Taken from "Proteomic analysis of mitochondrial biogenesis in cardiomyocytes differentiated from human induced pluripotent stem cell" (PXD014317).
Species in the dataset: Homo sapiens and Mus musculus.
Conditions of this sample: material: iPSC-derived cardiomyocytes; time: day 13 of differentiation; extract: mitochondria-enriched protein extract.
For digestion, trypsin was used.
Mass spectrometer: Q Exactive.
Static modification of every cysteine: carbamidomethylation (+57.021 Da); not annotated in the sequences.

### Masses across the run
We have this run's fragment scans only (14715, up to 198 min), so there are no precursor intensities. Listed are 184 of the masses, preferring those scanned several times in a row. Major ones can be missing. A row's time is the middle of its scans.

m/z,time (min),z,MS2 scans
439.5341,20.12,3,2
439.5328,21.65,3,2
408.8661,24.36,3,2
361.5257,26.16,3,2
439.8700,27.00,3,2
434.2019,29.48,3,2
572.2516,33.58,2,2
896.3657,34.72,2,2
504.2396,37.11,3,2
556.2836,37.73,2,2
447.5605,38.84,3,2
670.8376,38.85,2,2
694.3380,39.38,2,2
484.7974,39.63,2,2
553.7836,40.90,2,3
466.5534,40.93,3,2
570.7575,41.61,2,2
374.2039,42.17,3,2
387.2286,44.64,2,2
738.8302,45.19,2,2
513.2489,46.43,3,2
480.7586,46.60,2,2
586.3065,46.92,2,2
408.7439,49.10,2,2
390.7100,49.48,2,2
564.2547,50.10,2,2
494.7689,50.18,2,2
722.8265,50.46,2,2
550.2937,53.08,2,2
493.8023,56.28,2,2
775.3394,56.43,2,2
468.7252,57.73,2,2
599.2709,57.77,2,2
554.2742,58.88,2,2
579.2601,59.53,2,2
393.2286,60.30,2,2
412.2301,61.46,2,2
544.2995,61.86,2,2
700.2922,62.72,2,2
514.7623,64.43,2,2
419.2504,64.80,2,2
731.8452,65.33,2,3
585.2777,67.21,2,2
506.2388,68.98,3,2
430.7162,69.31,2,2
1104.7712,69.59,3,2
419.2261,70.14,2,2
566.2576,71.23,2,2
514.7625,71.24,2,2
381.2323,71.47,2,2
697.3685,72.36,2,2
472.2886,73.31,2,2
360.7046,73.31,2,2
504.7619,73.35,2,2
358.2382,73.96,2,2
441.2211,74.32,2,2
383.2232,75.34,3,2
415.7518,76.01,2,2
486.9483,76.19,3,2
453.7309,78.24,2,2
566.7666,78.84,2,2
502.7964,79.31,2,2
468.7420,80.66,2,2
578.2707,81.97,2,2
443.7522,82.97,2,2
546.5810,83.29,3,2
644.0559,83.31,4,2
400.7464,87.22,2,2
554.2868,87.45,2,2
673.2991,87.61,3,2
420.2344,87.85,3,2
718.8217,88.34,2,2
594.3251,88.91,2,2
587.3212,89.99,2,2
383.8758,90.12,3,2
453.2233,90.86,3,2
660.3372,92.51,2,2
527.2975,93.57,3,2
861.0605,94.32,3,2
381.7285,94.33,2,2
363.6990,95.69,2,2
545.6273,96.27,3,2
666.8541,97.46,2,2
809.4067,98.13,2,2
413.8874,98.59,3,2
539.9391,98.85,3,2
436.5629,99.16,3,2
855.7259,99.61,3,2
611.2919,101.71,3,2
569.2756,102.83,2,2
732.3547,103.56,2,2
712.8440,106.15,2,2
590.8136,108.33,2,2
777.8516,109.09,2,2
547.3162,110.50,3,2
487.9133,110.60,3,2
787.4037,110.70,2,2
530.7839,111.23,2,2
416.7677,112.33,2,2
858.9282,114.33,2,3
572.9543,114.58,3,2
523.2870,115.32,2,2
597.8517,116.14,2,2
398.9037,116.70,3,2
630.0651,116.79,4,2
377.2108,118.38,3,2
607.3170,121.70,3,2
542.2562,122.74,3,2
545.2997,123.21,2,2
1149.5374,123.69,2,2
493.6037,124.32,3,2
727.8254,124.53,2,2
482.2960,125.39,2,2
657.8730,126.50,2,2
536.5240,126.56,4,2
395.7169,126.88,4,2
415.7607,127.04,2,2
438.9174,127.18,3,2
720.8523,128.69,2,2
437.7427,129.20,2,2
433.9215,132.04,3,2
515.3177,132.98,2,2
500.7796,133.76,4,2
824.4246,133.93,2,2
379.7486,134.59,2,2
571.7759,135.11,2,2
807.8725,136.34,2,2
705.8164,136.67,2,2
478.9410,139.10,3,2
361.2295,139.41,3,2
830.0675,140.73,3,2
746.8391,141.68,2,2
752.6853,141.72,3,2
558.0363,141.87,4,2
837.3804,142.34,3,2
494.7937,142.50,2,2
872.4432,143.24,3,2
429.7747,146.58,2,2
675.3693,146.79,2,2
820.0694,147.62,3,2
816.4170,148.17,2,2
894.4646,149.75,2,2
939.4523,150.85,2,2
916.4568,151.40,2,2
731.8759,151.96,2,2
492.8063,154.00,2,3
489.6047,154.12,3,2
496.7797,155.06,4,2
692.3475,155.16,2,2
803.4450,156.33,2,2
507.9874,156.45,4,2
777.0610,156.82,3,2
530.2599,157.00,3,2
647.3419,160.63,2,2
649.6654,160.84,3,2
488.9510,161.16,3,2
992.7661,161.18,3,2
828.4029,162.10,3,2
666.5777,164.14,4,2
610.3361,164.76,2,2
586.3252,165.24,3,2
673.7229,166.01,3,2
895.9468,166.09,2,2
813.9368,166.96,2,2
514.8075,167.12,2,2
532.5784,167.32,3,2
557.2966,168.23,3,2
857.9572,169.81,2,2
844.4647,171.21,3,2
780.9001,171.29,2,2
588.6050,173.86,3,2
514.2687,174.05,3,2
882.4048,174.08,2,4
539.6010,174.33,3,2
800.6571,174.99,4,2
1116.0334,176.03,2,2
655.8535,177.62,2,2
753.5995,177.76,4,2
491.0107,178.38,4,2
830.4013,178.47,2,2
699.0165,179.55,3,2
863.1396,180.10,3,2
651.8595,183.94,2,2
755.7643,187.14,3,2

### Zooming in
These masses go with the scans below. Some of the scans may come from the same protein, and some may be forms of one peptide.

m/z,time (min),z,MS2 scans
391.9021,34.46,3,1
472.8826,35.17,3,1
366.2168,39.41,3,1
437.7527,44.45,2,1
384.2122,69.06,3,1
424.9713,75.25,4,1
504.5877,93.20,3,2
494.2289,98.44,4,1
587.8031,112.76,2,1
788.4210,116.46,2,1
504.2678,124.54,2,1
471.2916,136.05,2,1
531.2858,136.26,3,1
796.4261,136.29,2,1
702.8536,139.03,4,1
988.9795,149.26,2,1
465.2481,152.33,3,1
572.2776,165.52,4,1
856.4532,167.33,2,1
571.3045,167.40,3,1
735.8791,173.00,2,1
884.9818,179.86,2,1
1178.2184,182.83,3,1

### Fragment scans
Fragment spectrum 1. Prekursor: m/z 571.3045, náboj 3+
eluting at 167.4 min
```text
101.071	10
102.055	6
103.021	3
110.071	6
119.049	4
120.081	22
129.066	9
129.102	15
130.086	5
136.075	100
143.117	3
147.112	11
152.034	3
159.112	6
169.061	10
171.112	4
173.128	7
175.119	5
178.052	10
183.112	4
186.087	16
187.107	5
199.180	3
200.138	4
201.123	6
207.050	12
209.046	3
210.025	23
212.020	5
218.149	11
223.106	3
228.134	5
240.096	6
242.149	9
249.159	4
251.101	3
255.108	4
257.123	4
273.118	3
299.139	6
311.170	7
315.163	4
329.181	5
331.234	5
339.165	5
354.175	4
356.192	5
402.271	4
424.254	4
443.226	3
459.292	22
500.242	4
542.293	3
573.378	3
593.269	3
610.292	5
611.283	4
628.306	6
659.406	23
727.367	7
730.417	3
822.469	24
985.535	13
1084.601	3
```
Plausible peptides:
* GQSVQQVYYSIGALAK [99%]
Protein: Myosin-6 (MYH6, P13533)
Fragment assignments:
101.071: imm Q
129.066: int GA
129.102: y1-H2O
130.086: y1-NH3
136.075: imm Y
143.117: int IG-CO
147.112: y1
159.112: int SV-CO
169.061: b2-NH3
171.112: int IG
186.087: b2
187.107: int SV
200.138: y2-H2O
201.123: y2-NH3
218.149: y2
223.106: int YS-CO
228.134: int VQ
242.149: int IGA
251.101: int YS
255.108: b3-H2O
257.123: int QQ
273.118: b3
315.163: int QSV
329.181: int SIGA
331.234: y3
354.175: b4-H2O
356.192: int VQQ
402.271: y4
443.226: int QSVQ
459.292: y5
500.242: b5
610.292: b6-H2O
611.283: b6-NH3
628.306: b6
659.406: y7
727.367: b7
822.469: y8
985.535: y9
1084.601: y10

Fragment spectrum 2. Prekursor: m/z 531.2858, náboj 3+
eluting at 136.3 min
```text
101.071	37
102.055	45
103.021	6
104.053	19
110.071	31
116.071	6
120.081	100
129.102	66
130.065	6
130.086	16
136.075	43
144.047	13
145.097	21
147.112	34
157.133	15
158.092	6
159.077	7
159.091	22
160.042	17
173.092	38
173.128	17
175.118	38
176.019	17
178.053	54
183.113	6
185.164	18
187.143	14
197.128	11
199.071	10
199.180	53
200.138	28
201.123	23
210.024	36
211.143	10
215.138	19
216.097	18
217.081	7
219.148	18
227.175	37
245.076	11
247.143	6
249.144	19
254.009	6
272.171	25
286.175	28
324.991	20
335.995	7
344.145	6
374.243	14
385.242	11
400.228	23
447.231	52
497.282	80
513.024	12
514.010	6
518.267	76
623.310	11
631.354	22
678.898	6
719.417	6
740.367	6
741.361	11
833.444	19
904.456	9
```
Plausible peptides:
* ILFVSQGSEIASQGR [99%]
Protein: Ufm1-specific protease 2 (UFSP2, Q9NUQ7)
Fragment assignments:
101.071: imm Q
102.055: imm E
120.081: imm F
158.092: y1-NH3
175.118: y1
199.180: a2
227.175: b2
374.243: b3
447.231: y4
518.267: y5
631.354: y6

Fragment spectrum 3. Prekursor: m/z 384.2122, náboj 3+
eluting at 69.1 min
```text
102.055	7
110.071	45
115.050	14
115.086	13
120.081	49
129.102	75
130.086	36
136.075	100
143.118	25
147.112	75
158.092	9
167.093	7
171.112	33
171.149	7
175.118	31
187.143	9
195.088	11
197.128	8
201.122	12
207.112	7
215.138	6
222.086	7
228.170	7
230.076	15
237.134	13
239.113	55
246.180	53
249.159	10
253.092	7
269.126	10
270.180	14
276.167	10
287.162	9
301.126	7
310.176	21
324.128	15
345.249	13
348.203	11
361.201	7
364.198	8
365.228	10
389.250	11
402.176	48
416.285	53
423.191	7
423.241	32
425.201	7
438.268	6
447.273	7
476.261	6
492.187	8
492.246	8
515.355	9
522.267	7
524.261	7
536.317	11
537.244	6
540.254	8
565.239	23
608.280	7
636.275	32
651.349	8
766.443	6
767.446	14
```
Plausible peptides:
* THYYAVAVVK [99%]
Protein: Lactotransferrin (LTF, P02788)
Fragment assignments:
110.071: imm H
129.102: y1-H2O
130.086: y1-NH3
136.075: imm Y
143.118: int AV-CO
147.112: y1
171.112: int AV
228.170: y2-H2O
239.113: b2
246.180: y2
270.180: int VAV
301.126: int HY
345.249: y3
402.176: b3
416.285: y4
515.355: y5
537.244: a4
565.239: b4
608.280: a5
636.275: b5

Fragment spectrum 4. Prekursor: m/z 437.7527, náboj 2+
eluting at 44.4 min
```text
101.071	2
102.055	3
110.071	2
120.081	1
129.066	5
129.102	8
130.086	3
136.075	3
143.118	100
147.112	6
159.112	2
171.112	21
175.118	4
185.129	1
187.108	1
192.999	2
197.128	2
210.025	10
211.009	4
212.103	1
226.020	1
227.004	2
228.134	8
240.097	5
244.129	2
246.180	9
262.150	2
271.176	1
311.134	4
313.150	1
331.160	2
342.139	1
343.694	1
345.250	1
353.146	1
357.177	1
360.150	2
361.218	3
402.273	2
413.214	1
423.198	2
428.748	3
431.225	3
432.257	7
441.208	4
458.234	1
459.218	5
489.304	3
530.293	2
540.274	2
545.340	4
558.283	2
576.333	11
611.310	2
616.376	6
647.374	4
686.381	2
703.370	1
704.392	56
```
Plausible peptides: unknown

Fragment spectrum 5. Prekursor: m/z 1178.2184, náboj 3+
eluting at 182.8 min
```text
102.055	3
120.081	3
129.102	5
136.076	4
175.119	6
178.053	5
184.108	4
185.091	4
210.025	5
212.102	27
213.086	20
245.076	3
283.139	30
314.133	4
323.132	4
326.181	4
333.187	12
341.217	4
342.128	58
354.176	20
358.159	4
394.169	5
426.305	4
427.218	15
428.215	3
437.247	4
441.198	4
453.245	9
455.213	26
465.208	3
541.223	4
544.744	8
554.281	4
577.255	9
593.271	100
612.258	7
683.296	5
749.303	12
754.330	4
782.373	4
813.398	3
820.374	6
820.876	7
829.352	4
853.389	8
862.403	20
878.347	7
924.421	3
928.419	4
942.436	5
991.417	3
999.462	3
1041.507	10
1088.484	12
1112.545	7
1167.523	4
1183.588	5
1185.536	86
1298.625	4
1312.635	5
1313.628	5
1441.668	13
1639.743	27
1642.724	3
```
Plausible peptides:
* LGLGIDEDEVAAEEPNAAVPDEIPPLEGDEDASR [99%]
Protein: Heat shock protein HSP 90-beta (HSP90AB1, P08238)
Fragment assignments:
102.055: imm E
175.119: y1
184.108: int PN-CO
185.091: int PD-CO
212.102: int PN
213.086: int PD
245.076: int DE
283.139: int PNA
333.187: y3
341.217: b4
342.128: int PDE
354.176: int PNAA
358.159: int IDE
441.198: int VPDE
453.245: int PNAAV
455.213: int PDEI
544.744: y10(2+)
577.255: y5
593.271: y11(2+)
749.303: y7
813.398: b8
820.374: y15(2+)
820.876: y15(2+) isotope
878.347: y8
924.421: b9-H2O
942.436: b9
1041.507: b10
1088.484: y10
1112.545: b11
1167.523: y11-H2O
1183.588: b12
1185.536: y11
1298.625: y12
1312.635: b13
1313.628: b13 isotope
1441.668: b14
1639.743: y15

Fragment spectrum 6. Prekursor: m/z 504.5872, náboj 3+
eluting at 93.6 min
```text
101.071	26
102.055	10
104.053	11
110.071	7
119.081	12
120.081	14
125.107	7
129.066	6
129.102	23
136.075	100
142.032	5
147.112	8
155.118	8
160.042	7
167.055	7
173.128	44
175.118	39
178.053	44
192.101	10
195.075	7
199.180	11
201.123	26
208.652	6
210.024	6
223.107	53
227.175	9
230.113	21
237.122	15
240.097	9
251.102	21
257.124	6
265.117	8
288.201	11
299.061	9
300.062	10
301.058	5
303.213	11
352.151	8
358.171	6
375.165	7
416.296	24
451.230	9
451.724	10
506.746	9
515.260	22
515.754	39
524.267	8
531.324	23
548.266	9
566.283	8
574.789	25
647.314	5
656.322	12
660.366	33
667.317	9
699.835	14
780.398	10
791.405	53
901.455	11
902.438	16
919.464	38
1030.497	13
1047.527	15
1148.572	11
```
Plausible peptides:
* LSYTQQMEDLKR [99%]
Protein: Myosin-6 (MYH6, P13533)
Fragment assignments:
101.071: imm Q
102.055: imm E
104.053: imm M
136.075: imm Y
173.128: a2
175.118: y1
201.123: b2
208.652: y3(2+)
223.107: int SY-CO
230.113: int TQ
237.122: int YT-CO
251.102: int SY
257.124: int QQ
265.117: int YT
303.213: y2
352.151: int SYT
358.171: int TQQ
416.296: y3
451.230: y7-H2O(2+)
451.724: y7-NH3(2+)
515.260: y8-H2O(2+)
515.754: y8-NH3(2+)
524.267: y8(2+)
531.324: y4
574.789: y9(2+)
647.314: y10-H2O(2+)
656.322: y10(2+)
660.366: y5
699.835: y11(2+)
791.405: y6
901.455: y7-H2O
902.438: y7-NH3
919.464: y7
1030.497: y8-NH3
1047.527: y8
1148.572: y9

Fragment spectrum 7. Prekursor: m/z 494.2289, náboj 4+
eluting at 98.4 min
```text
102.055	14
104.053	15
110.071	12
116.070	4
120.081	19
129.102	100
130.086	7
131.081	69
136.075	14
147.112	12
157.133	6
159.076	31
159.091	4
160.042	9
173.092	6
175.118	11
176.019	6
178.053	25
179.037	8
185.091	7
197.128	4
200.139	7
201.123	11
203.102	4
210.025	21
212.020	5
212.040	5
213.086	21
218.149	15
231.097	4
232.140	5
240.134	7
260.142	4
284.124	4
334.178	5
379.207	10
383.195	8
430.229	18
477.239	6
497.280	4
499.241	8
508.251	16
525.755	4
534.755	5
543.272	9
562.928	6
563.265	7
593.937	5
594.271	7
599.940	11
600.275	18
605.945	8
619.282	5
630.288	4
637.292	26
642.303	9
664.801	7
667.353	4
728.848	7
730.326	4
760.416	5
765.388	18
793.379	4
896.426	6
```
Plausible peptides:
* SAETEKEMATMKEEFGR [99%]
Protein: Myosin-6 (MYH6, P13533) (or a close relative)
Fragment assignments:
102.055: imm E
104.053: imm M
120.081: imm F
131.081: a2
159.076: b2
173.092: int AT
175.118: y1
203.102: int ET-CO
213.086: int ET-H2O
231.097: int ET
232.140: y2
260.142: int MK
379.207: y3
383.195: y6(2+)
499.241: y8(2+)
508.251: y4
525.755: y9-H2O(2+)
534.755: y9(2+)
562.928: y14(3+)
563.265: y14(3+) isotope
600.275: y10(2+)
605.945: y15(3+)
619.282: y5-H2O
637.292: y5
664.801: y11(2+)
728.848: y12(2+)
765.388: y6
896.426: y7

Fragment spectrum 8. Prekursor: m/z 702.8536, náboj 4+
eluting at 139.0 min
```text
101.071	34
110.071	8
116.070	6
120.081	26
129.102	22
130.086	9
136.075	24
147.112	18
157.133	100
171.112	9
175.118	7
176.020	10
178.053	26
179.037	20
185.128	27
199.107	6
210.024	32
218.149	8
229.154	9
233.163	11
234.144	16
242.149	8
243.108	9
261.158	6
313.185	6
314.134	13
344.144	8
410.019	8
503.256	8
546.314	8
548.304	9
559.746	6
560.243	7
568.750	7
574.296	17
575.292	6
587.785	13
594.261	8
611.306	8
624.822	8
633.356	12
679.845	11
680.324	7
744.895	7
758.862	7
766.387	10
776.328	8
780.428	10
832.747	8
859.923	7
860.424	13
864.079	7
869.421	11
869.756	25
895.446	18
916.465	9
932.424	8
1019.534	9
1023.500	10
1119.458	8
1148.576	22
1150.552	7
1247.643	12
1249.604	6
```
Plausible peptides:
* ALQEAHQQALDDLQVEEDKVNSLSK [90%]
Protein: Myosin-6 (MYH6, P13533)
Fragment assignments:
101.071: imm Q
110.071: imm H
129.102: y1-H2O
130.086: y1-NH3
147.112: y1
157.133: a2
185.128: b2
234.144: y2
313.185: b3
344.144: int LDD
548.304: y5
611.306: y16(3+)
679.845: y12-NH3(2+)
744.895: y13(2+)
832.747: y22(3+)
859.923: y15(2+)
860.424: y15(2+) isotope
916.465: y16(2+)
1019.534: y9
1148.576: y10
1247.643: y11

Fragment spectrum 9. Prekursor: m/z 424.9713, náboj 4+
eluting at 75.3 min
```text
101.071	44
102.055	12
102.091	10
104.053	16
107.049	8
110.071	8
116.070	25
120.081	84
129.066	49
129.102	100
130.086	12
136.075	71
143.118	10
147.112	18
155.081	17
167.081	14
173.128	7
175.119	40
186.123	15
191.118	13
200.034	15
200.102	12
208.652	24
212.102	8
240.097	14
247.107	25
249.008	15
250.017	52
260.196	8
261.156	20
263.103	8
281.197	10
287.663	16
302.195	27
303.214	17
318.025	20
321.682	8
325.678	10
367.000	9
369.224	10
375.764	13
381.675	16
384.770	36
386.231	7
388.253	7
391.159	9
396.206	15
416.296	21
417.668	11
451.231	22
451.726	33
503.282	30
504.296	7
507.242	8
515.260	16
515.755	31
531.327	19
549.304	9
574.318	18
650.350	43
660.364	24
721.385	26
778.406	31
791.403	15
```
Relative to scan 6, the neutral mass is about 185.12 Da heavier. Recurring here: that scan's y1, y2, y3, y3(2+), y4, y5 and y6.
Plausible peptides:
* GKLSYTQQMEDLKR [99%]
Protein: Myosin-6 (MYH6, P13533)
Fragment assignments:
101.071: imm Q
102.055: imm E
104.053: imm M
136.075: imm Y
175.119: y1
186.123: b2
208.652: y3(2+)
281.197: b3-H2O
303.214: y2
321.682: y5-H2O(2+)
325.678: b6(2+)
396.206: y6(2+)
416.296: y3
451.231: y7-H2O(2+)
451.726: y7-NH3(2+)
515.260: y8-H2O(2+)
515.755: y8-NH3(2+)
531.327: y4
549.304: b5
650.350: b6
660.364: y5
778.406: b7
791.403: y6

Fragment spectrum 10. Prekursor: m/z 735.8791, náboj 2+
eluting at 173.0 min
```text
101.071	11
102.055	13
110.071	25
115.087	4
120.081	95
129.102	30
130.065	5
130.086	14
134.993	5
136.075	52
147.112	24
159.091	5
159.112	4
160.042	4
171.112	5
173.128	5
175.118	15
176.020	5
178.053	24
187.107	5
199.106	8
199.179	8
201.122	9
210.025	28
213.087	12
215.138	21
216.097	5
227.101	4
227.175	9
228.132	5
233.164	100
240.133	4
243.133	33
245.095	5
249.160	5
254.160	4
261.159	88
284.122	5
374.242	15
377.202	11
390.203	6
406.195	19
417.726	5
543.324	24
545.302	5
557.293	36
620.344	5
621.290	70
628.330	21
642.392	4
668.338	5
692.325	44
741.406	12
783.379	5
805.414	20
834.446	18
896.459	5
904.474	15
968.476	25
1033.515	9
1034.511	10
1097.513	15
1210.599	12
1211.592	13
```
Plausible peptides:
* FLLEYIAPM(ox)TEK [99%]
Protein: Procollagen-lysine,2-oxoglutarate 5-dioxygenase 1 (PLOD1, Q02809)
Fragment assignments:
102.055: imm E
120.081: imm F
129.102: y1-H2O
130.086: y1-NH3
136.075: imm Y
147.112: y1
199.179: int LL-CO
215.138: int LE-CO
227.175: int LL
233.164: a2
243.133: int LE
245.095: int PM(ox)
261.159: b2
374.242: b3
377.202: y3
406.195: int LEY
557.293: y5-CH4SO
621.290: y5
628.330: y6-CH4SO
692.325: y6
805.414: y7
904.474: y8-CH4SO
968.476: y8
1033.515: y9-CH4SO
1034.511: y9-CH4SO isotope
1097.513: y9
1210.599: y10
1211.592: y10 isotope

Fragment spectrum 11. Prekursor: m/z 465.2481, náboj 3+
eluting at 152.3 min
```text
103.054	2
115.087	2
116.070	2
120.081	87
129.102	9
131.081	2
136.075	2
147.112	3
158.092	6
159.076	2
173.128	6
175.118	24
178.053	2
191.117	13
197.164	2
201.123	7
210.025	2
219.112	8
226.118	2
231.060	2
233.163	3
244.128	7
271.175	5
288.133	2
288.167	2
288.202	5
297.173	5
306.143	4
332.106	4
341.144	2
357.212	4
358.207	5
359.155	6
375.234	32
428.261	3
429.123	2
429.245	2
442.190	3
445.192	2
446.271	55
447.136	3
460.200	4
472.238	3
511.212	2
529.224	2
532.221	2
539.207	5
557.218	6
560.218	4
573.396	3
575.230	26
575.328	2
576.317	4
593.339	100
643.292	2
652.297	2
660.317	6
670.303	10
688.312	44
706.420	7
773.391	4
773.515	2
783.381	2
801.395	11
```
Plausible peptides:
* ELTADTGLYLAAR [15%]
* KHGAFM(ox)LAFDLK [10%]
Different peptides fit this precursor.
Fragment assignments (best match):
136.075: imm Y
158.092: y1-NH3
175.118: y1
297.173: y5(2+)
593.339: y5
660.317: a7
670.303: b7-H2O
688.312: b7
706.420: y6
783.381: b8-H2O
801.395: b8

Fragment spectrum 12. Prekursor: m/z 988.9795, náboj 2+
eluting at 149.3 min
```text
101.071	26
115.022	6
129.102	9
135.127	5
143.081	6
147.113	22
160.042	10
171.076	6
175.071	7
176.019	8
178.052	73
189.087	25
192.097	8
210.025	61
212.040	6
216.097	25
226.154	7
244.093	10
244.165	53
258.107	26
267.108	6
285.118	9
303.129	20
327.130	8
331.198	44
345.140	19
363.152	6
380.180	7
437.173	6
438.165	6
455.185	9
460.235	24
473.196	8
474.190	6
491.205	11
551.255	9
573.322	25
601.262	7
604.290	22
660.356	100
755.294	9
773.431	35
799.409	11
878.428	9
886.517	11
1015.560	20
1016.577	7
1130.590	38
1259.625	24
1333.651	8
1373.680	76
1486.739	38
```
Plausible peptides:
* GSASTSSSAEQPLGITQMPK [90%]
Protein: Zinc finger homeobox protein 4 (ZFHX4, Q86UP3)
Fragment assignments:
101.071: imm Q
129.102: y1-H2O
147.113: y1
216.097: b3
226.154: y2-H2O
244.165: y2
285.118: b4-H2O
303.129: b4
363.152: int STSS
473.196: b6-H2O
491.205: b6

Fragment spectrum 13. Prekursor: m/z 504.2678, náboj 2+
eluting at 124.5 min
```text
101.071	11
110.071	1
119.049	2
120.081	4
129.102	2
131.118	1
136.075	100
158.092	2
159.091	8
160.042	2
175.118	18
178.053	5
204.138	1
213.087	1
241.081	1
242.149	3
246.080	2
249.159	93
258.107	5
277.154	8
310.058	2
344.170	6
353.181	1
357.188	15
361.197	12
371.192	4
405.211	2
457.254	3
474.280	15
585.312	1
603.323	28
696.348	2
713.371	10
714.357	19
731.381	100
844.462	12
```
Plausible peptides:
* YIQELWR [99%]
Protein: Large ribosomal subunit protein eL15 (RPL15, P61313)
Fragment assignments:
101.071: imm Q
136.075: imm Y
158.092: y1-NH3
159.091: imm W
175.118: y1
242.149: int IQ
249.159: a2
258.107: int QE
277.154: b2
344.170: y2-NH3
353.181: int IQE-H2O
357.188: y5-H2O(2+)
361.197: y2
371.192: int IQE
405.211: b3
457.254: y3-NH3
474.280: y3
585.312: y4-H2O
603.323: y4
713.371: y5-H2O
714.357: y5-NH3
731.381: y5
844.462: y6

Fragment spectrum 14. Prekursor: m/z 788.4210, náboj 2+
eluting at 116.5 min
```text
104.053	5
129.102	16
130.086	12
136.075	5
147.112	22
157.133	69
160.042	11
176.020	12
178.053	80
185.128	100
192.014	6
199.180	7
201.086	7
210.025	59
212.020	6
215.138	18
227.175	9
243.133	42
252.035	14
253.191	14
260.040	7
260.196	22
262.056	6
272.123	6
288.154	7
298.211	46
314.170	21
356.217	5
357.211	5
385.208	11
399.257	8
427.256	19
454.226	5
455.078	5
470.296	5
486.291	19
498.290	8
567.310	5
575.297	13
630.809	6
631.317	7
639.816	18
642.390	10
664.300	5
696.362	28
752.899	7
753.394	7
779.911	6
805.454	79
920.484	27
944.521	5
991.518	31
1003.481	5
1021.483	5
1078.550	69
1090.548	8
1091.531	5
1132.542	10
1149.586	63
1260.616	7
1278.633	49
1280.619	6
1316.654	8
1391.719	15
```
Plausible peptides:
* LAIEGTIIM(ox)SENLR [90%]
Protein: Dynein axonemal heavy chain 8 (DNAH8, Q96JB1)
Fragment assignments:
104.053: imm M
157.133: a2
185.128: b2
298.211: b3
314.170: int AIE
399.257: a4
427.256: b4
567.310: b6-H2O
575.297: y10(2+)
630.809: y11-H2O(2+)
639.816: y11(2+)
696.362: y12(2+)
779.911: precursor-NH3(2+)
991.518: y8
1149.586: y10
1260.616: y11-H2O
1278.633: y11
1391.719: y12

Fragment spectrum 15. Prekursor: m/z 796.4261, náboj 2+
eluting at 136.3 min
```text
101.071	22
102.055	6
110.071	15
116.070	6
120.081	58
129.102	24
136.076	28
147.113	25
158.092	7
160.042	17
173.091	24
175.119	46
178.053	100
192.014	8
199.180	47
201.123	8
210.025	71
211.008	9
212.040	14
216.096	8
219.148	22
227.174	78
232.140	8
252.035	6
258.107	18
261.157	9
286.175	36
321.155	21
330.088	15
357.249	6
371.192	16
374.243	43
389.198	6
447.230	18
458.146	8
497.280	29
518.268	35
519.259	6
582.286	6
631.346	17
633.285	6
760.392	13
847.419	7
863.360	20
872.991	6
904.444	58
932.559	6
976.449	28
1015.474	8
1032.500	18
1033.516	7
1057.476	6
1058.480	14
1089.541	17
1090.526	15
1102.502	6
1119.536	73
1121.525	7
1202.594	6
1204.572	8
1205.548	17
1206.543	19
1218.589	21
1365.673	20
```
The same neutral mass as scan 2, in a different charge state and at about the same time. The peaks in common include that scan's b2, b3, y1, y4, y5 and y6.
Plausible peptides:
* ILFVSQGSEIASQGR [99%]
Protein: Ufm1-specific protease 2 (UFSP2, Q9NUQ7)
Fragment assignments:
101.071: imm Q
102.055: imm E
120.081: imm F
158.092: y1-NH3
175.119: y1
199.180: a2
216.096: int SQ
227.174: b2
232.140: y2
261.157: int LF
374.243: b3
447.230: y4
518.268: y5
631.346: y6
760.392: y7
847.419: y8
904.444: y9
1015.474: y10-NH3
1032.500: y10
1102.502: y11-NH3
1119.536: y11
1218.589: y12
1365.673: y13

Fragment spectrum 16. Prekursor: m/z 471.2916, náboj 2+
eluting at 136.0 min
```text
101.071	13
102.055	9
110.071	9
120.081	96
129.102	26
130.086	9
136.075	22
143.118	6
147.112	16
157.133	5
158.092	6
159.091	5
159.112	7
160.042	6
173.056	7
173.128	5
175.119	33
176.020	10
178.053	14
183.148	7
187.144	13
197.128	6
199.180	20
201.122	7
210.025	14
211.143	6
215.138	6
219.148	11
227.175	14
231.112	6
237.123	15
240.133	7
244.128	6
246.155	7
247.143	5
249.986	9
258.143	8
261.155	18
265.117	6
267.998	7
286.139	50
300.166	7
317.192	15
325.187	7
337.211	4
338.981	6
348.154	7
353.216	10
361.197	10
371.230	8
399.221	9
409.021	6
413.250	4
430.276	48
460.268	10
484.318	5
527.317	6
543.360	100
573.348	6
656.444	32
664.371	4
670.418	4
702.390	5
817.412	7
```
Plausible peptides:
* STPLIIAAR [99%]
Protein: Protein fem-1 homolog B (FEM1B, Q9UK73)
Fragment assignments:
158.092: y1-NH3
175.119: y1
246.155: y2
258.143: a3
286.139: b3
300.166: y3-NH3
317.192: y3
371.230: a4
399.221: b4
413.250: y4-NH3
430.276: y4
543.360: y5
656.444: y6

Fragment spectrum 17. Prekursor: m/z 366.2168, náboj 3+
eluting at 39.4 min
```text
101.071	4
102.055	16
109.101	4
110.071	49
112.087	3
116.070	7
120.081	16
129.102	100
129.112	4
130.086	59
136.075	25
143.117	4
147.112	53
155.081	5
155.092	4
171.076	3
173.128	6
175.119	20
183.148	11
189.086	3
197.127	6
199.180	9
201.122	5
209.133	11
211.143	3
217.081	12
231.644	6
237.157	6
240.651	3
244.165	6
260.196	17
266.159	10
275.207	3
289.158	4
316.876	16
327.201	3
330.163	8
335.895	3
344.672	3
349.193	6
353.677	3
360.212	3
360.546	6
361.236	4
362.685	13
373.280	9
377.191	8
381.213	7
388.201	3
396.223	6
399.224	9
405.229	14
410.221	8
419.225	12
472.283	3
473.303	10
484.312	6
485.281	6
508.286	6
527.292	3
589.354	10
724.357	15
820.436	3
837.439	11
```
Plausible peptides:
* HKLESELIK [99%]
Protein: Prolyl 3-hydroxylase 2 (P3H2, Q8IVL5)
Fragment assignments:
102.055: imm E
110.071: imm H
129.102: y1-H2O
130.086: y1-NH3
147.112: y1
189.086: int ES-CO
217.081: int ES
260.196: y2
266.159: b2
289.158: b5-H2O(2+)
330.163: int LES
353.677: b6-H2O(2+)
360.212: precursor-H2O(3+)
361.236: b3-H2O
362.685: b6(2+)
373.280: y3
410.221: b7-H2O(2+)
419.225: b7(2+)
484.312: y4-H2O
508.286: b4
589.354: y5
724.357: b6
837.439: b7

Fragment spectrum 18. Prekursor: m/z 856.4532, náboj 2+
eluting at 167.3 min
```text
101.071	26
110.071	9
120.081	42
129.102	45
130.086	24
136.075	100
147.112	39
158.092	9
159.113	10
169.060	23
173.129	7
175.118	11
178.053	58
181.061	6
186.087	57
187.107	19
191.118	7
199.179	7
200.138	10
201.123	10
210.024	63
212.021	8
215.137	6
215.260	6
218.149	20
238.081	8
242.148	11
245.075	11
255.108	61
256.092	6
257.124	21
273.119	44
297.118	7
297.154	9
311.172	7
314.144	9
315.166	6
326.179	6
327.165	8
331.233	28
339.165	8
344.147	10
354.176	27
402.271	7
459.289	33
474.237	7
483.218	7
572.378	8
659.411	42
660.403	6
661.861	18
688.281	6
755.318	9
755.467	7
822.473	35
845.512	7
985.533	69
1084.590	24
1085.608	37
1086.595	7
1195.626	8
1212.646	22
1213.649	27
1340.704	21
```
Same neutral mass as scan 1, at another charge and at about the same time. Recurring here: scan 1's y2, y3, y4, y5, y7, y8, y9 and y10.
Plausible peptides:
* GQSVQQVYYSIGALAK [99%]
Protein: Myosin-6 (MYH6, P13533)
Fragment assignments:
101.071: imm Q
129.102: y1-H2O
130.086: y1-NH3
136.075: imm Y
147.112: y1
158.092: a2
159.113: int SV-CO
169.060: b2-NH3
186.087: b2
187.107: int SV
200.138: y2-H2O
201.123: y2-NH3
218.149: y2
242.148: int IGA
255.108: b3-H2O
256.092: b3-NH3
257.124: int QQ
273.119: b3
297.154: int QSV-H2O
315.166: int QSV
331.233: y3
354.176: b4-H2O
402.271: y4
459.289: y5
483.218: b5-NH3
572.378: y6
659.411: y7
661.861: y12-H2O(2+)
822.473: y8
985.533: y9
1084.590: y10
1195.626: y11-NH3
1212.646: y11
1213.649: y11 isotope
1340.704: y12

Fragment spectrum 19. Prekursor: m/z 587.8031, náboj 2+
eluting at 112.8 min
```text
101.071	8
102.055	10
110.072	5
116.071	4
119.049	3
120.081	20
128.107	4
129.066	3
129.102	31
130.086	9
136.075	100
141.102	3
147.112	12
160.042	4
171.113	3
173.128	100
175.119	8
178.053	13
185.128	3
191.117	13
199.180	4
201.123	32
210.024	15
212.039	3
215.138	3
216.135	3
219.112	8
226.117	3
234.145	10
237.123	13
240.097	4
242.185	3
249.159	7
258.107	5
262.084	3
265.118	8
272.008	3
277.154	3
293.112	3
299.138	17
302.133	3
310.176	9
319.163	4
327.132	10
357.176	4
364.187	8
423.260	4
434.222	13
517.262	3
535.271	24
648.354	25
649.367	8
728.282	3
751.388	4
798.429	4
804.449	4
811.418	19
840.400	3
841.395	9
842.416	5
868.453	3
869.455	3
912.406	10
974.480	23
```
Plausible peptides:
* SIYYITGE(me)SK [90%]
Protein: Heat shock protein HSP 90-beta (HSP90AB1, P08238) (or a close relative)
Fragment assignments:
129.102: y1-H2O
130.086: y1-NH3
136.075: imm Y
147.112: y1
173.128: a2
201.123: b2
215.138: int IT
216.135: y2-H2O
234.145: y2
249.159: int IY-CO
277.154: int IY
299.138: int YY-CO
302.133: int TGE(me)
327.132: int YY
364.187: b3
434.222: y4
517.262: y5-H2O
535.271: y5
648.354: y6
811.418: y7
974.480: y8

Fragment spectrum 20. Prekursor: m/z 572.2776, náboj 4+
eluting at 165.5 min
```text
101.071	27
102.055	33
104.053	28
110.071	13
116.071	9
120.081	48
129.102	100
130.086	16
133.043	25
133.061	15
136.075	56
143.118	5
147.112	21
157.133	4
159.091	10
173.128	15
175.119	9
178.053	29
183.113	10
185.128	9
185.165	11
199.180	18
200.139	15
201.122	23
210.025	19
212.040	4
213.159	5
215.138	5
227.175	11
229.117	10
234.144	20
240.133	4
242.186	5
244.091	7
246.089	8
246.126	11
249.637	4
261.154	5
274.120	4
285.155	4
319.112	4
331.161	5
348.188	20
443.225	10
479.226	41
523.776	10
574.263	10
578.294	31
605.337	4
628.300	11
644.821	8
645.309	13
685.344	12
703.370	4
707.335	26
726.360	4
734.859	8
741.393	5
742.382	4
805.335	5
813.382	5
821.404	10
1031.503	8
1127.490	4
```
Plausible peptides:
* AKQDMACLLKEYQEVMNSK [99%]
Protein: Keratin, type II cuticular Hb5 (KRT85, P78386) (or a close relative), a common contaminant
Fragment assignments:
101.071: imm Q
102.055: imm E
104.053: imm M
129.102: y1-H2O
130.086: y1-NH3
133.043: imm C(cam)
136.075: imm Y
147.112: y1
183.113: b2-NH3
199.180: int LL-CO
200.139: b2
201.122: int EV-CO
227.175: int LL
229.117: int EV
234.144: y2
242.186: int LK
244.091: int QD
246.089: int MN
246.126: int CL-CO
274.120: int CL
331.161: y3-NH3
348.188: y3
443.225: b4
479.226: y4
574.263: b5
578.294: y5
628.300: y10(2+)
644.821: b11(2+)
645.309: b6
707.335: y6
726.360: b12(2+)
741.393: y12(2+)
805.335: b7
821.404: y13(2+)
1031.503: b9
1127.490: y9

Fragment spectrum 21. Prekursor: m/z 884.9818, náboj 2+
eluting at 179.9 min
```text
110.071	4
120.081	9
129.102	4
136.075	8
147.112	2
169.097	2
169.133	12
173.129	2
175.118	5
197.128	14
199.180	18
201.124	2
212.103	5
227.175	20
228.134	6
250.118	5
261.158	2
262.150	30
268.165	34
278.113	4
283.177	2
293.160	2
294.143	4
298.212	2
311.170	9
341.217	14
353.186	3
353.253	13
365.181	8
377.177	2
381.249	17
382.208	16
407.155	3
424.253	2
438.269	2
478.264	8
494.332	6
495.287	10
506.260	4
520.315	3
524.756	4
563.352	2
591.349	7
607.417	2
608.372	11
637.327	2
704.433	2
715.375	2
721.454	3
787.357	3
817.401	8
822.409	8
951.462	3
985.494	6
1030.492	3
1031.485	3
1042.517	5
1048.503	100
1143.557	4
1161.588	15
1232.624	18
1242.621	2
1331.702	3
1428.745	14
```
Plausible peptides:
* ILNPVAIPEGQFIDSR [99%]
Protein: Myosin-6 (MYH6, P13533)
Fragment assignments:
120.081: imm F
169.133: int PV-CO
175.118: y1
197.128: int PV
199.180: a2
212.103: int NP
227.175: b2
228.134: int LN
261.158: int FI
262.150: y2
268.165: int PVA
311.170: int NPV
341.217: b3
377.177: y3
381.249: int PVAI
382.208: int NPVA
424.253: int LNPV
438.269: b4
520.315: b5-NH3
524.756: y9(2+)
591.349: b6-NH3
608.372: b6
637.327: y5
704.433: b7-NH3
721.454: b7
822.409: y7
1030.492: y9-H2O
1031.485: y9-NH3
1048.503: y9
1161.588: y10
1232.624: y11
1331.702: y12
1428.745: y13

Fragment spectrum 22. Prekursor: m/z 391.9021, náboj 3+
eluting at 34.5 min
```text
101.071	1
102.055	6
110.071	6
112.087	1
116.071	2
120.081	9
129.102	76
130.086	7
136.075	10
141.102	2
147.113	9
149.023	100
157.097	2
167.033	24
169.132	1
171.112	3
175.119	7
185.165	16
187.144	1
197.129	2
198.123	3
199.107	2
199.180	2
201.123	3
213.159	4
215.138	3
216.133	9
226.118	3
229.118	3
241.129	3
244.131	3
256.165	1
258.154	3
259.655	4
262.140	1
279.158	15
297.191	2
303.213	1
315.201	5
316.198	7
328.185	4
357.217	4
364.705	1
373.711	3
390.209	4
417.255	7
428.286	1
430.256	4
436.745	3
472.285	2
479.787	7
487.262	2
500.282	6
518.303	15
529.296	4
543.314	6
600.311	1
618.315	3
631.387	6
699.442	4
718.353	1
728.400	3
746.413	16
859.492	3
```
Plausible peptides:
* KSVIDSLKQR [60%]
* KVSIDSLKQR [10%]
The peaks leave doubt about the order of one residue pair.
Fragment assignments (best match):
101.071: imm Q
112.087: imm R-NH3
175.119: y1
198.123: b2-H2O
199.107: b2-NH3
216.133: b2
297.191: b3-H2O
315.201: b3
316.198: y5(2+)
364.705: y6-H2O(2+)
373.711: y6(2+)
428.286: b4
430.256: y7(2+)
479.787: y8(2+)
543.314: b5
631.387: y5
728.400: y6-H2O
746.413: y6
859.492: y7

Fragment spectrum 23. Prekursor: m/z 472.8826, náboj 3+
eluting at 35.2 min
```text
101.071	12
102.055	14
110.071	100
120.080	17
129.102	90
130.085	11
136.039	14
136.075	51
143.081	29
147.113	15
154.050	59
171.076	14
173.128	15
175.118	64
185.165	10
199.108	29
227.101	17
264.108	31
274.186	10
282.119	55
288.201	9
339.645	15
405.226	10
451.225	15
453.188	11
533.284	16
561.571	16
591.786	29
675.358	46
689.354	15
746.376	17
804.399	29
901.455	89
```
Plausible peptides:
* SM(ox)SGHPEAAQMVR [99%]
Protein: Cytoskeleton-associated protein 5 (CKAP5, Q14008)
Fragment assignments:
101.071: imm Q
102.055: imm E
110.071: imm H
143.081: int AA
171.076: b2-CH4SO
175.118: y1
199.108: int PE-CO
227.101: int PE
264.108: int SGH-H2O
274.186: y2
282.119: int SGH
405.226: y3
451.225: y8(2+)
533.284: y4
591.786: y11(2+)
675.358: y6
804.399: y7
901.455: y8

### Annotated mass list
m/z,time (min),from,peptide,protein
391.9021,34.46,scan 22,KSVIDSLKQR (uncertain),-
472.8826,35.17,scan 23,SM(ox)SGHPEAAQMVR,CKAP5
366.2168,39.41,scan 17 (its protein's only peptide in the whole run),HKLESELIK,P3H2 (rests on one peptide)
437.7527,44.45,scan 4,unknown,-
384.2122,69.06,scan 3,THYYAVAVVK,LTF
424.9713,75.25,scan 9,GKLSYTQQMEDLKR,MYH6
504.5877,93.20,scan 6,LSYTQQMEDLKR,MYH6
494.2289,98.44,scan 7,SAETEKEMATMKEEFGR,MYH6 (or a close relative)
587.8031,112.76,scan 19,SIYYITGE(me)SK,HSP90AB1 (or a close relative)
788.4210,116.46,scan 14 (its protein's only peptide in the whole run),LAIEGTIIM(ox)SENLR,DNAH8 (rests on one peptide)
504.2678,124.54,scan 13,YIQELWR,RPL15
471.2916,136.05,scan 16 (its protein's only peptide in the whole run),STPLIIAAR,FEM1B (rests on one peptide)
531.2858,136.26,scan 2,ILFVSQGSEIASQGR,UFSP2
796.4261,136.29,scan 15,ILFVSQGSEIASQGR,UFSP2
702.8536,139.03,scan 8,ALQEAHQQALDDLQVEEDKVNSLSK,MYH6
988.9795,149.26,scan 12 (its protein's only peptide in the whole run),GSASTSSSAEQPLGITQMPK,ZFHX4 (rests on one peptide)
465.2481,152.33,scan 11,ELTADTGLYLAAR (only a guess),-
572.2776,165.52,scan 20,AKQDMACLLKEYQEVMNSK,"KRT85 (or a close relative), a contaminant"
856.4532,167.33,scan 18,GQSVQQVYYSIGALAK,MYH6
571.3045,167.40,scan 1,GQSVQQVYYSIGALAK,MYH6
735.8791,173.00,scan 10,FLLEYIAPM(ox)TEK,PLOD1
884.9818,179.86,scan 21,ILNPVAIPEGQFIDSR,MYH6
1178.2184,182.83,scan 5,LGLGIDEDEVAAEEPNAAVPDEIPPLEGDEDASR,HSP90AB1

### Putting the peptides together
- Scans 1, 6, 7, 8, 9, 18 and 21: 6 peptides of Myosin-6 (MYH6, P13533). These scans cover residues 415-430, 726-741, 844-860, 1000-1024 and 1306-1319 of its 1939 residues. 1 of the peptides could also come from a close relative.
- Scans 5 and 19: 2 peptides of Heat shock protein HSP 90-beta (HSP90AB1, P08238). These scans cover residues 482-491 and 686-719 of its 724 residues. 1 of the peptides could also come from a close relative.